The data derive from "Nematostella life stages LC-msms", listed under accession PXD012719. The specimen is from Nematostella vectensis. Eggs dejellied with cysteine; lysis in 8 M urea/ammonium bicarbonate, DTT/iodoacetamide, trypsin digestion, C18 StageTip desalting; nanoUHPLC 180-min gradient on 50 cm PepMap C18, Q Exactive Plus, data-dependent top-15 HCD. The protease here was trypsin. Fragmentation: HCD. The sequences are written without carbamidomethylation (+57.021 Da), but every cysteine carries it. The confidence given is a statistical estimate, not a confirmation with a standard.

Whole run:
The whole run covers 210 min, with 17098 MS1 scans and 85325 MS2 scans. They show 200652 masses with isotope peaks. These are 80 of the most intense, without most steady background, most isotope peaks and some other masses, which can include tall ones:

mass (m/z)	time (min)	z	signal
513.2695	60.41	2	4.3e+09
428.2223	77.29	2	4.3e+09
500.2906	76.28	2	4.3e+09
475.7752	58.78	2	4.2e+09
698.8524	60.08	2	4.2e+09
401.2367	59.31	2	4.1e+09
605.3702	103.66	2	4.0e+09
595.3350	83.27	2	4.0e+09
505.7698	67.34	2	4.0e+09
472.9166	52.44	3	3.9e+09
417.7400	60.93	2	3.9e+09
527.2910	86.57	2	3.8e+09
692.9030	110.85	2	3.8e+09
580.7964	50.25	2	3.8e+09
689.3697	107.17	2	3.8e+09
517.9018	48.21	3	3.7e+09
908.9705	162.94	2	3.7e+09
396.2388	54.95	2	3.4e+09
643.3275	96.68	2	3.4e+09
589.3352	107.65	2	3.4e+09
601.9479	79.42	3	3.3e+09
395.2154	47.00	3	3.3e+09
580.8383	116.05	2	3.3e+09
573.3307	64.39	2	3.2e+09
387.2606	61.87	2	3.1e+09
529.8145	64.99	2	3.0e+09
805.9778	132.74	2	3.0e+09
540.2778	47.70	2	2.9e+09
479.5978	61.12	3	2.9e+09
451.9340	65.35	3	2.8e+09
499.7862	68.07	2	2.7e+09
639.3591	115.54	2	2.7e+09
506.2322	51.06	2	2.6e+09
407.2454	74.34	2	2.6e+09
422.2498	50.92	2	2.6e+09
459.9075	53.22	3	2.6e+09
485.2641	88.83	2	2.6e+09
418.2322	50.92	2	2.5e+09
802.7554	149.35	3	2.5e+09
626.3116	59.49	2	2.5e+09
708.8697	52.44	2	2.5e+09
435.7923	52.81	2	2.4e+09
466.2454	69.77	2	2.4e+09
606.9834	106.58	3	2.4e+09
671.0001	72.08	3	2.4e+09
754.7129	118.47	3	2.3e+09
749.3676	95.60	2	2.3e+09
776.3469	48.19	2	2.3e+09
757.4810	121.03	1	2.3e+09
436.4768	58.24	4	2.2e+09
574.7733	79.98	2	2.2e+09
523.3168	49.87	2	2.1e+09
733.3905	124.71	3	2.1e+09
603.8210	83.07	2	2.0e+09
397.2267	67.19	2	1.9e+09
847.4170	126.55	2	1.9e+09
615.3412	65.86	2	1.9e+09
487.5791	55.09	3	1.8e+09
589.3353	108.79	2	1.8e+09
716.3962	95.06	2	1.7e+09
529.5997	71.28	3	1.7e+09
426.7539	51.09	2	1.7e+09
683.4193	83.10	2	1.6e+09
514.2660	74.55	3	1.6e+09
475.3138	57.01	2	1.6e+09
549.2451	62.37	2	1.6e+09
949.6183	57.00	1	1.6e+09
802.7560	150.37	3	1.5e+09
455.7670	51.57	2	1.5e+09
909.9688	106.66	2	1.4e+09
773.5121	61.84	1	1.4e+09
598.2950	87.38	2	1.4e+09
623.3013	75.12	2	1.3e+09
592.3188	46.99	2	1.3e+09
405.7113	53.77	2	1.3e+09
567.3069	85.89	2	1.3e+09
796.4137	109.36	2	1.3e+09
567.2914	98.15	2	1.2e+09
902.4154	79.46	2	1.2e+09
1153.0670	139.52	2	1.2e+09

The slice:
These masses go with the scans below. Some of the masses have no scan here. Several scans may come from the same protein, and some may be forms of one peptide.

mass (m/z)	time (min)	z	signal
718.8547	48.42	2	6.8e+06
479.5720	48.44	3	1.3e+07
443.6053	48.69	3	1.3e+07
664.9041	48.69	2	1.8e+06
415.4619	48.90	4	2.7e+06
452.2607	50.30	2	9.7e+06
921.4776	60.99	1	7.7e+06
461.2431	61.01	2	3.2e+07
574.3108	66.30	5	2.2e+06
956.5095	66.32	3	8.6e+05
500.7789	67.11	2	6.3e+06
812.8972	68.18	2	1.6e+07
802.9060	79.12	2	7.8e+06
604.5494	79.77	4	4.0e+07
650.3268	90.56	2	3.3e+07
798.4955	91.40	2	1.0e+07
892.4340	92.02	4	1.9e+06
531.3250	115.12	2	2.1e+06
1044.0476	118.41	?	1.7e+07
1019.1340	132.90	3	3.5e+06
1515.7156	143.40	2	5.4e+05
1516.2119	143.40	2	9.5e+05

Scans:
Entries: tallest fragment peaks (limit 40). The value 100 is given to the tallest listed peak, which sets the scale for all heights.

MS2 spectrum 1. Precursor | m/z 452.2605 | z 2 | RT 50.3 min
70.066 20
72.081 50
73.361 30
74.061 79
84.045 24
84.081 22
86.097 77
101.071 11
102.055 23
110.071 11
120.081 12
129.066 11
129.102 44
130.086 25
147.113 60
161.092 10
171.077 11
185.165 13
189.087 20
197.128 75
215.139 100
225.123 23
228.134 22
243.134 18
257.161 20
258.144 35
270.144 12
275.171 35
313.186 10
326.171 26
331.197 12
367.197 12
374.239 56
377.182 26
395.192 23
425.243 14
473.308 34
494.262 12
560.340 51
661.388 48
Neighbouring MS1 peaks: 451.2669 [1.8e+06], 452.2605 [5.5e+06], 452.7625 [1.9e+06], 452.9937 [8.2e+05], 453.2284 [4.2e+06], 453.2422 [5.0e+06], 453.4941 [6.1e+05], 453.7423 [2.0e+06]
Ions assigned:
147.11	y1 +K
275.17	y2 +Q
374.24	y3 +V
473.31	y4 +V
560.34	y5 +S
661.39	y6 +T
331.20	y6++
243.13	b2 +EL
129.10	y1-H2O
130.09	y1-NH3
257.16	y2-H2O
258.14	y2-NH3
225.12	b2-H2O
326.17	b3-H2O
102.06	a1
215.14	a2
161.09	internal-TS-CO
171.08	internal-TS-H2O
189.09	internal-TS
228.13	internal-VQ
72.08	imm. V
74.06	imm. T
84.05	imm. E-H2O
84.08	imm. K-NH3
86.10	imm. L/I
101.07	imm. Q
Best hit: ELTSVVQK
ID confidence: 98%
Lower-ranked matches: none found

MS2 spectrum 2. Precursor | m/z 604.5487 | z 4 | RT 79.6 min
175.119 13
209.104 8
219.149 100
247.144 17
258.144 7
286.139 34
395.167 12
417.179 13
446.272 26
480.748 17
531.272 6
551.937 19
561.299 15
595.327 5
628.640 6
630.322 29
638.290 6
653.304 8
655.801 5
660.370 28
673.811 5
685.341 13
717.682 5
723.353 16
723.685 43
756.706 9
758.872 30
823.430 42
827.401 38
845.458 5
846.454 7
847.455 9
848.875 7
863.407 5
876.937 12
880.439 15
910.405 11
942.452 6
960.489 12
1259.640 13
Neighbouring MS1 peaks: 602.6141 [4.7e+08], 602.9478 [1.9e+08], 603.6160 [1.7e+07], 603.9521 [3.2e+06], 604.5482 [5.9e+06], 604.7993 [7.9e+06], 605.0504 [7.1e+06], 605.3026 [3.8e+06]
Ions assigned:
175.12	y1 +R
446.27	y4 +TAV
561.30	y5 +D
660.37	y6 +V
823.43	y7 +Y
960.49	y8 +H
480.75	y8++
531.27	y9++ +T
1259.64	y11 +PT
630.32	y11++
723.35	y13++ +GE
758.87	y14++ +A
827.40	y15++ +H
551.94	y15+++
876.94	y16++ +V
942.45	y17++ +M
628.64	y17+++
685.34	y19+++ +GL
723.69	y20+++ +D
756.71	y21+++ +V
247.14	b2 +FV
219.15	a2
209.10	internal-HA
286.14	internal-DGL
395.17	internal-HAGE
417.18	internal-DGLM
Best hit: FVDGLMVHAGEPTTHYVDTAVR
ID confidence: 99%
Lower-ranked matches: none found

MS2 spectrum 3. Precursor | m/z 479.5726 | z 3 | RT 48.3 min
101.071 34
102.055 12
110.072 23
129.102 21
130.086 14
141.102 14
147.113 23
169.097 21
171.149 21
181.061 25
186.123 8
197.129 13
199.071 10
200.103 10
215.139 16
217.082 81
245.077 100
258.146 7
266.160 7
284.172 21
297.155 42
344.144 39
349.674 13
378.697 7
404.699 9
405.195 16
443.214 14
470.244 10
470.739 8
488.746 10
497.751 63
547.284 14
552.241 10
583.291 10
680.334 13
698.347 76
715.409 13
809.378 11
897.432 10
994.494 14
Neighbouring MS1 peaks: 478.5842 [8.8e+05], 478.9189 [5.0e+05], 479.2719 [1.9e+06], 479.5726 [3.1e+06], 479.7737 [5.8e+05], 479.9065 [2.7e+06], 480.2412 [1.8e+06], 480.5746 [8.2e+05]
Ions assigned:
147.11	y1 +K
284.17	y2 +H
698.35	y6
349.67	y6++
994.49	y9 +PAQ
497.75	y9++
547.28	y10++ +V
245.08	b2 +DE
344.14	b3 +V
443.21	b4 +V
129.10	y1-H2O
130.09	y1-NH3
266.16	y2-H2O
680.33	y6-H2O
809.38	y7-NH3
404.70	y7-H2O++
405.20	y7-NH3++
488.75	y9-H2O++
217.08	a2
141.10	internal-PA-CO
169.10	internal-PA
197.13	internal-VP
200.10	internal-AQ
297.16	internal-PAQ
552.24	internal-PTSEH
101.07	imm. Q
102.06	imm. E
110.07	imm. H
Best hit: DEVVPAQPTSEHK
ID confidence: 99%
Lower-ranked matches: none found

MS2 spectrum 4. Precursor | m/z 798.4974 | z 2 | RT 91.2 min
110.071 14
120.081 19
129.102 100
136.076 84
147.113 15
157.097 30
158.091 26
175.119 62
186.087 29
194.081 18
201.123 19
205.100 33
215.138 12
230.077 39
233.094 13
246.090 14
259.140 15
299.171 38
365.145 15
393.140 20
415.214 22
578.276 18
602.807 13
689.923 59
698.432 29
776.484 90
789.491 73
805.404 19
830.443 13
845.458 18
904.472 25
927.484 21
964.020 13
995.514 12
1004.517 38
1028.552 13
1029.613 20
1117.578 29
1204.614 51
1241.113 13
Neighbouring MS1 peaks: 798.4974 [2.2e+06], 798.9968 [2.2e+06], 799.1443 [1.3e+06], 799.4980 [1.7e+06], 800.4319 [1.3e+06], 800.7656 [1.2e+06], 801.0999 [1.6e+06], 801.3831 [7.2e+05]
Ions assigned:
175.12	y1 +R
1029.61	y9
698.43	y12++ +PIR
201.12	b2 +VT
158.09	y1-NH3
259.14	y2-NH3
689.92	y12-NH3++
789.49	p-H2O++
Best hit: VTPIRTEIIILATR
ID confidence: 60%
Lower-ranked matches: none found

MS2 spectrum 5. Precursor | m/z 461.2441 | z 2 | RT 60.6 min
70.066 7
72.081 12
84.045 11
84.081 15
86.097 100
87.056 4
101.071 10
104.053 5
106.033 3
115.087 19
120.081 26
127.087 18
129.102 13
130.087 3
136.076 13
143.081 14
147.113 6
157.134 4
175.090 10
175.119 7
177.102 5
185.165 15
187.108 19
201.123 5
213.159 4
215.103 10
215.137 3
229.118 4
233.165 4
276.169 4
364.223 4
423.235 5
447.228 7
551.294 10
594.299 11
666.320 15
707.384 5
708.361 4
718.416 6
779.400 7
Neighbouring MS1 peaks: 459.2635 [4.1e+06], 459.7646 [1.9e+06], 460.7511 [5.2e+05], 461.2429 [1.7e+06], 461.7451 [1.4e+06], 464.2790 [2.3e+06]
Ions assigned:
175.12	y1 +R
276.17	y2 +T
423.24	y3 +F
551.29	y4 +Q
666.32	y5 +D
779.40	y6 +L
143.08	b2 +AA
115.09	a2
201.12	internal-LD-CO
229.12	internal-LD
84.05	imm. Q-NH3
86.10	imm. L/I
101.07	imm. Q
120.08	imm. F
Best hit: AALDQFTR
ID confidence: 99%
Lower-ranked matches: none found

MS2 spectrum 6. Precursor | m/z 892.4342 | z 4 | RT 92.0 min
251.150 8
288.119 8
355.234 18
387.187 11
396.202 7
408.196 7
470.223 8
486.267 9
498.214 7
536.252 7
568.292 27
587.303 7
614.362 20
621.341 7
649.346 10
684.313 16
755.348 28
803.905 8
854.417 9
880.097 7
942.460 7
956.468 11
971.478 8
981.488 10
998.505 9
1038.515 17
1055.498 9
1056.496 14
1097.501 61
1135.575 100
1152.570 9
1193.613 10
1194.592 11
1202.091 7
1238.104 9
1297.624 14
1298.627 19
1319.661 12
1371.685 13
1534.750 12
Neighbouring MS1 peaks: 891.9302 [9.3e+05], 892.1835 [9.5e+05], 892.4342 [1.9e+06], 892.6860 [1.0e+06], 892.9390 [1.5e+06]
Ions assigned:
803.91	y15++
981.49	y18++ +AFH
1152.57	y21++ +NDI
1202.09	y22++ +V
998.51	y27+++
Best hit: SNGTNVQDIYAVNDIAFHPVHHCLLSTVGSDGK via the M+1 peak
ID confidence: 45%
Lower-ranked matches: SN[Deamidated]GTNVQDIYAVNDIAFHPVHHCLLSTVGSDGK - 10%

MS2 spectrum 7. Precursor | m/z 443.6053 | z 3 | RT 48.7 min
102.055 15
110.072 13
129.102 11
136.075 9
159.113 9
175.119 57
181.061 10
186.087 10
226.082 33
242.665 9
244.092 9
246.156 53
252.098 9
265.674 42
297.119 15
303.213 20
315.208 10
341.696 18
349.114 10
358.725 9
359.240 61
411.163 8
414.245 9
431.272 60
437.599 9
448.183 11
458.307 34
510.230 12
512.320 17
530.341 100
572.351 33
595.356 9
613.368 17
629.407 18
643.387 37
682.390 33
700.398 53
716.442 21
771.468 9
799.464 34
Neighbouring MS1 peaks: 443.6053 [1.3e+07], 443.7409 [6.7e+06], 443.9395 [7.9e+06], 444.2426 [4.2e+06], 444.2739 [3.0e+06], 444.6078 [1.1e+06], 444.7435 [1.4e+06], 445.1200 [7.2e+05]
Ions assigned:
175.12	y1 +R
303.21	y2 +K
431.27	y3 +Q
530.34	y4 +V
265.67	y4++
629.41	y5 +V
315.21	y5++
716.44	y6 +S
358.73	y6++
512.32	b4
613.37	b5 +T
700.40	b6 +S
799.46	b7 +V
414.25	y3-NH3
595.36	b5-H2O
682.39	b6-H2O
341.70	b6-H2O++
771.47	a7
437.60	p-H2O+++
102.06	imm. E
Best hit: IRELTSVVQKR
ID confidence: 99%
Lower-ranked matches: none found

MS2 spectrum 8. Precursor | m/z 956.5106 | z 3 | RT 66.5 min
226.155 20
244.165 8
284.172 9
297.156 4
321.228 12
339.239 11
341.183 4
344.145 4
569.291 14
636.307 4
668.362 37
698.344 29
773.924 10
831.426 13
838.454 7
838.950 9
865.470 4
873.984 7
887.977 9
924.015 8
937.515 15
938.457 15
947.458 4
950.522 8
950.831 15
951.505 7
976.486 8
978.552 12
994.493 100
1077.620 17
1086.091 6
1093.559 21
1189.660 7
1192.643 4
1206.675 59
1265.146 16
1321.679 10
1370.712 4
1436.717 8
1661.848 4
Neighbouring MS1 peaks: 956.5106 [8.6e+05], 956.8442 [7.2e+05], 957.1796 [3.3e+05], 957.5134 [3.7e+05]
Relative to scan 3, the neutral mass is about 1430.81 Da heavier. The peaks in common include scan 3's y2, y6 and y9.
Ions assigned:
284.17	y2 +HK
698.34	y6
994.49	y9 +PAQ
1093.56	y10 +V
1192.64	y11 +V
1321.68	y12 +E
1436.72	y13 +D
1661.85	y15 +PK
831.43	y15++
1265.15	y23++
226.16	b2 +KP
339.24	b3 +L
865.47	b8
978.55	b9 +I
1077.62	b10 +V
1206.68	b11 +E
773.92	b14++ +PKD
838.45	b15++ +E
887.98	b16++ +V
937.52	b17++ +V
976.49	y9-H2O
321.23	b3-H2O
1189.66	b11-NH3
950.83	p-NH3+++
297.16	internal-PAQ
341.18	internal-PKD
344.15	internal-DEV
569.29	internal-PKDEV
668.36	internal-PKDEVV
838.95	b15++ isotope
Best hit: KPLPDQVSIVEPKDEVVPAQPTSEHK
ID confidence: 99%
Lower-ranked matches: none found

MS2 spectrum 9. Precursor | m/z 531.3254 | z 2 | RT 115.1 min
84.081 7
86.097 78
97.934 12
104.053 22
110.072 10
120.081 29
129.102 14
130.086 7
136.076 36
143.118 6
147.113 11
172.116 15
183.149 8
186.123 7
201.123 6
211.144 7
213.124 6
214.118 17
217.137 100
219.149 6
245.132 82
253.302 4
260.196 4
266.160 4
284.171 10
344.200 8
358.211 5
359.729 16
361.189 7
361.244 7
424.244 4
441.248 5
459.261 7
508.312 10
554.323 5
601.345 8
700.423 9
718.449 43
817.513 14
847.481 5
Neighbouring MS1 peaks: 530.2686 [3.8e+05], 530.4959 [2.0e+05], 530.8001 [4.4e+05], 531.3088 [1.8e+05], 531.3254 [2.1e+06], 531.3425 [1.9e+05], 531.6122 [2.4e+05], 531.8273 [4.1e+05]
Ions assigned:
147.11	y1 +K
260.20	y2 +L
361.24	y3 +T
508.31	y4 +F
718.45	y6 +PI
359.73	y6++
817.51	y7 +V
245.13	b2 +ML
344.20	b3 +V
441.25	b4 +P
129.10	y1-H2O
130.09	y1-NH3
217.14	a2
183.15	internal-PI-CO
211.14	internal-PI
358.21	internal-PIF
459.26	internal-PIFT
84.08	imm. K-NH3
86.10	imm. L/I
104.05	imm. M
120.08	imm. F
Best hit: MLVPIFTLK
ID confidence: 99%
Lower-ranked matches: none found

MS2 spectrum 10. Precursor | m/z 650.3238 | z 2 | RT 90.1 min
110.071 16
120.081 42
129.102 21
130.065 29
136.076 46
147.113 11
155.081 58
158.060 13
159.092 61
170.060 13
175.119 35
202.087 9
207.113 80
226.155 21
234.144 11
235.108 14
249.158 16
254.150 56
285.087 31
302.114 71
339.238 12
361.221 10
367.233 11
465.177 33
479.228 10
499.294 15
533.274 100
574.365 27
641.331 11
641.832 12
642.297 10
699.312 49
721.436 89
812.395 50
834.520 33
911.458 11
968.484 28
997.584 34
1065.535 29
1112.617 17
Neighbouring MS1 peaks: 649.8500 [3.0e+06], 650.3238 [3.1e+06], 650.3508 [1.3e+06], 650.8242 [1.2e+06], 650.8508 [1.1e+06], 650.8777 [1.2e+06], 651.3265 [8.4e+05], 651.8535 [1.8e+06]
Ions assigned:
147.11	y1 +K
234.14	y2 +S
479.23	y4 +NM
642.30	y5 +Y
699.31	y6 +G
812.40	y7 +L
911.46	y8 +V
968.48	y9 +G
1065.54	y10 +P
533.27	y10++
235.11	b2 +SF
129.10	y1-H2O
207.11	a2
155.08	internal-PG
254.15	internal-PGV
367.23	internal-PGVL
120.08	imm. F
136.08	imm. Y
Best hit: SFPGVLGYNMSK
ID confidence: 99%
Lower-ranked matches: none found

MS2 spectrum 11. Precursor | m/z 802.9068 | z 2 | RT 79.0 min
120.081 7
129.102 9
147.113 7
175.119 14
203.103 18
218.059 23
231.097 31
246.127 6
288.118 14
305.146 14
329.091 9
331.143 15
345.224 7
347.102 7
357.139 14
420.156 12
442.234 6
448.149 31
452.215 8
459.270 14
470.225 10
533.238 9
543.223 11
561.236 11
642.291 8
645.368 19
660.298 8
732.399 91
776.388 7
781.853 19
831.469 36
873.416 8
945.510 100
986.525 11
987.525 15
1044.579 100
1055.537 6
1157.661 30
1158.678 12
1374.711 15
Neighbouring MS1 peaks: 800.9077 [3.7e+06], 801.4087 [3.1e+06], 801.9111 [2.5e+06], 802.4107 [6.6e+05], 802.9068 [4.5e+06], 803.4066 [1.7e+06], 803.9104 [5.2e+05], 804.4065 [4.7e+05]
Ions assigned:
175.12	y1 +R
345.22	y3 +GL
459.27	y4 +N
645.37	y6 +SV
732.40	y7 +S
831.47	y8 +V
945.51	y9 +N
1044.58	y10 +V
1157.66	y11 +I
1374.71	y13 +GC
231.10	b2 +TE
288.12	b3 +G
448.15	b4 +C
561.24	b5 +I
660.30	b6 +V
873.42	b8 +NV
543.22	b5-H2O
642.29	b6-H2O
203.10	a2
420.16	a4
533.24	a5
218.06	internal-GC
329.09	internal-EGC-H2O
331.14	internal-GCI
347.10	internal-EGC
Best hit: TEGCIVNVSSVNGLR
ID confidence: 99%
Lower-ranked matches: none found

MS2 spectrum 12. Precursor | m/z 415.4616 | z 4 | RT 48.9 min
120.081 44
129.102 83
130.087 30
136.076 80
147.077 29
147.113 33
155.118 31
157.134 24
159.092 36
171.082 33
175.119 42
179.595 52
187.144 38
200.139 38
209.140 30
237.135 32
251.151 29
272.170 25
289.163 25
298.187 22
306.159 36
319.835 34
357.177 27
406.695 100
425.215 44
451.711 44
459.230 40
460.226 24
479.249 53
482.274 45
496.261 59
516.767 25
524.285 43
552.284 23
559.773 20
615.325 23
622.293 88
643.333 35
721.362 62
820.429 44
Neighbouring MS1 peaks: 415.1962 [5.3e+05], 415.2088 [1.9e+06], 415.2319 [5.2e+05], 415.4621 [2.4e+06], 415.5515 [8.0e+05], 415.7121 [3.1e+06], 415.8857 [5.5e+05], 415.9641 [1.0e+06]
Ions assigned:
147.11	y1 +K
482.27	y4 +PTH
460.23	y8++
516.77	y9++ +L
552.28	y10++ +A
357.18	b3 +QEV
129.10	y1-H2O
130.09	y1-NH3
451.71	y8-NH3++
Best hit: QEVQAALQGHDPTHK
ID confidence: 90%
Lower-ranked matches: none found

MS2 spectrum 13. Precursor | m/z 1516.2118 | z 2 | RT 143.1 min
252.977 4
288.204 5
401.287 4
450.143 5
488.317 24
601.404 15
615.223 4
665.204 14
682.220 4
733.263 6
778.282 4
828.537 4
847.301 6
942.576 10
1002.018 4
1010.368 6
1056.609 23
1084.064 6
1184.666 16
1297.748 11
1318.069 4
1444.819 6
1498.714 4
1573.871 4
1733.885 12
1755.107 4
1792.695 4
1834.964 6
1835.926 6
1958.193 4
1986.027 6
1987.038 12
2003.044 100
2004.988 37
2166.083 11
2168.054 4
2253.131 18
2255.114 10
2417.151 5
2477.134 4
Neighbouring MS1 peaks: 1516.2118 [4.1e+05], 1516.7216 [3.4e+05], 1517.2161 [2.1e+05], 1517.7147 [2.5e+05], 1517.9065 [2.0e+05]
Ions assigned:
288.20	y2 +IR
401.29	y3 +I
488.32	y4 +S
601.40	y5 +L
828.54	y7 +NL
942.58	y8 +N
1056.61	y9 +N
1184.67	y10 +Q
1297.75	y11 +L
1444.82	y12 +F
1573.87	y13 +E
1733.89	y14 +C
1834.96	y15 +T
2003.04	y17 +PA
1002.02	y17++
2166.08	y18 +Y
2253.13	y19 +S
615.22	b5
778.28	b6 +Y
1986.03	y17-NH3
450.14	b4-H2O
847.30	b7-H2O
1010.37	b8-H2O
1987.04	y17-NH3 isotope
Best hit: GCSYFYSYPATCEFLQNNNLLSIIR via the M+1 peak
ID confidence: 99%
Lower-ranked matches: none found

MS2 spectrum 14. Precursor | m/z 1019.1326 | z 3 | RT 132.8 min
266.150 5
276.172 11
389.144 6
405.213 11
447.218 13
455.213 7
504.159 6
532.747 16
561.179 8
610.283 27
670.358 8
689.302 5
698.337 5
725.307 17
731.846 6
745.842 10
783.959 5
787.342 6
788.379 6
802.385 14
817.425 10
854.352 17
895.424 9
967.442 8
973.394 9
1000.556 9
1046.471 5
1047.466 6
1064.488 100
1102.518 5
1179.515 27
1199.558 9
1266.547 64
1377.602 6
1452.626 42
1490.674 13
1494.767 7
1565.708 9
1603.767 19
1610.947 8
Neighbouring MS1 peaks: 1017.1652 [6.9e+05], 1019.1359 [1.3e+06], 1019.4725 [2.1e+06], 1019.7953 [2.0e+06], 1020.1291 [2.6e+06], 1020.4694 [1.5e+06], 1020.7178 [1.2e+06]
Ions assigned:
447.22	y4
610.28	y5 +Y
725.31	y6 +D
854.35	y7 +E
967.44	y8 +L
1064.49	y9 +P
532.75	y9++
1179.52	y10 +D
1266.55	y11 +S
1452.63	y12 +W
1565.71	y13 +L
276.17	b2 +FK
405.21	b3 +E
670.36	b6 +PPA
817.43	b7 +F
1377.60	b12
689.30	b12++
1490.67	b13 +L
745.84	b13++
1603.77	b14 +L
802.39	b14++
895.42	b15++ +W
1046.47	y9-H2O
1047.47	y9-NH3
266.15	internal-PPA
389.14	internal-WSD
455.21	internal-DPLE
504.16	internal-PMCD
Best hit: FKEPPAFGPMCDLLWSDPLEDYGNEK
ID confidence: 99%
Lower-ranked matches: none found

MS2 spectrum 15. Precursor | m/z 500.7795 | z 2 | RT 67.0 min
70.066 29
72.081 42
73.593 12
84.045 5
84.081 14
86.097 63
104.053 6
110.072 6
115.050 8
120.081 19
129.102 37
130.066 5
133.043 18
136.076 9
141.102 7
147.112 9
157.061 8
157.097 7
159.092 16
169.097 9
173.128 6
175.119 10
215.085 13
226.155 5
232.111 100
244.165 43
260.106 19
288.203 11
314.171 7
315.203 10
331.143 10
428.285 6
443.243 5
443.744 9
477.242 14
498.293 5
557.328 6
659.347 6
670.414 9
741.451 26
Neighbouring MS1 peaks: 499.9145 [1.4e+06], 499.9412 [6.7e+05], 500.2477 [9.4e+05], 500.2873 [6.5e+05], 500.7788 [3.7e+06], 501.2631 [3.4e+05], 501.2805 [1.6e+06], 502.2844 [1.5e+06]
Ions assigned:
147.11	y1 +K
244.17	y2 +P
315.20	y3 +A
428.29	y4 +L
557.33	y5 +E
670.41	y6 +L
741.45	y7 +A
260.11	b2 +CV
331.14	b3 +A
129.10	y1-H2O
226.16	y2-H2O
133.04	a1
232.11	a2
141.10	internal-AP-CO
169.10	internal-AP
314.17	internal-ALE
70.07	imm. P
72.08	imm. V
84.05	imm. E-H2O
84.08	imm. K-NH3
86.10	imm. L/I
Best hit: CVALELAPK
ID confidence: 99%
Lower-ranked matches: none found

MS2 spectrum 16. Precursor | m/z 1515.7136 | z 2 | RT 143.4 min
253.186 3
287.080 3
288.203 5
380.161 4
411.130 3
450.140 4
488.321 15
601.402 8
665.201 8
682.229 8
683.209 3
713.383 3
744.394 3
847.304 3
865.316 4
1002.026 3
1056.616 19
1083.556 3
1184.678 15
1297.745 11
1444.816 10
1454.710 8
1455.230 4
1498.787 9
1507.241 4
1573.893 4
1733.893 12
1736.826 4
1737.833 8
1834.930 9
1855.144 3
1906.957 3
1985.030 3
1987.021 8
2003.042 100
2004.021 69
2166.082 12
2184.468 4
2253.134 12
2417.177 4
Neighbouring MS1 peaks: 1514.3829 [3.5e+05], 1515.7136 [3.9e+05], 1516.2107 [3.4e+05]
Ions assigned:
288.20	y2 +IR
488.32	y4 +SI
601.40	y5 +L
1056.62	y9
1184.68	y10 +Q
1297.75	y11 +L
1444.82	y12 +F
1573.89	y13 +E
1733.89	y14 +C
1834.93	y15 +T
2003.04	y17 +PA
1002.03	y17++
2166.08	y18 +Y
1083.56	y18++
2253.13	y19 +S
865.32	b7
1985.03	y17-H2O
287.08	b3-H2O
450.14	b4-H2O
847.30	b7-H2O
411.13	internal-CSY
Best hit: GCSYFYSYPATCEFLQNNNLLSIIR
ID confidence: 99%
Lower-ranked matches: none found

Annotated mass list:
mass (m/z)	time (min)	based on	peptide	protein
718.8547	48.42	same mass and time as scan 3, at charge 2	DEVVPAQPTSEHK	40S ribosomal protein S3 (A7RFX1)
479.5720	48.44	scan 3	DEVVPAQPTSEHK	40S ribosomal protein S3 (A7RFX1)
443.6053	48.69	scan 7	IRELTSVVQKR	40S ribosomal protein S3 (A7RFX1)
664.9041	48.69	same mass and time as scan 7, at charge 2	IRELTSVVQKR	40S ribosomal protein S3 (A7RFX1)
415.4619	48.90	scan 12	QEVQAALQGHDPTHK	Serine/threonine-protein phosphatase (A7SJ38)
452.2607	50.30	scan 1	ELTSVVQK	40S ribosomal protein S3 (A7RFX1)
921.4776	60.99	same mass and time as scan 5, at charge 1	AALDQFTR	Ketoreductase domain-containing protein (A7RWS5)
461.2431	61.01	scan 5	AALDQFTR	Ketoreductase domain-containing protein (A7RWS5)
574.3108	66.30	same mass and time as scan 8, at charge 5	KPLPDQVSIVEPKDEVVPAQPTSEHK	40S ribosomal protein S3 (A7RFX1)
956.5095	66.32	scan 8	KPLPDQVSIVEPKDEVVPAQPTSEHK	40S ribosomal protein S3 (A7RFX1)
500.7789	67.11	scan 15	CVALELAPK	Ketoreductase domain-containing protein (A7RWS5)
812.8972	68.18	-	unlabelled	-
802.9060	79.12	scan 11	TEGCIVNVSSVNGLR	Ketoreductase domain-containing protein (A7RWS5)
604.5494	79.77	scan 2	FVDGLMVHAGEPTTHYVDTAVR	40S ribosomal protein S3 (A7RFX1)
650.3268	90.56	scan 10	SFPGVLGYNMSK	Ketoreductase domain-containing protein (A7RWS5)
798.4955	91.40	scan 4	VTPIRTEIIILATR (uncertain)	40S ribosomal protein S3 (A7RFX1), if the peptide is right
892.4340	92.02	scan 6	SNGTNVQDIYAVNDIAFHPVHHCLLSTVGSDGK via the M+1 peak (only a guess)	mRNA export factor (A7RMB7), if the peptide is right
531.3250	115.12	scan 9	MLVPIFTLK	Bardet-Biedl syndrome 2 protein homolog (A7S9V7)
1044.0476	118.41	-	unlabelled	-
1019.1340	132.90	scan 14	FKEPPAFGPMCDLLWSDPLEDYGNEK	Serine/threonine-protein phosphatase (A7SJ38)
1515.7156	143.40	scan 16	GCSYFYSYPATCEFLQNNNLLSIIR	Serine/threonine-protein phosphatase (A7SJ38)
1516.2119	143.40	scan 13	GCSYFYSYPATCEFLQNNNLLSIIR via the M+1 peak	Serine/threonine-protein phosphatase (A7SJ38)

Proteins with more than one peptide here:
- Scans 1, 2, 3, 7 and 8: 5 peptides of 40S ribosomal protein S3 (NEMVEDRAFT_v1g158071, A7RFX1). These scans cover residues 66-76, 152-173 and 202-227 of its 240 residues. Scan 4 may belong here too.
- Scans 5, 10, 11 and 15: 4 peptides of Ketoreductase domain-containing protein (NEMVEDRAFT_v1g96329, A7RWS5). These scans cover residues 127-170 of its 252 residues.
- Scans 12, 13, 14 and 16: 3 peptides of Serine/threonine-protein phosphatase (NEMVEDRAFT_v1g245588, A7SJ38). These scans cover residues 196-221, 233-257 and 420-434 of its 461 residues.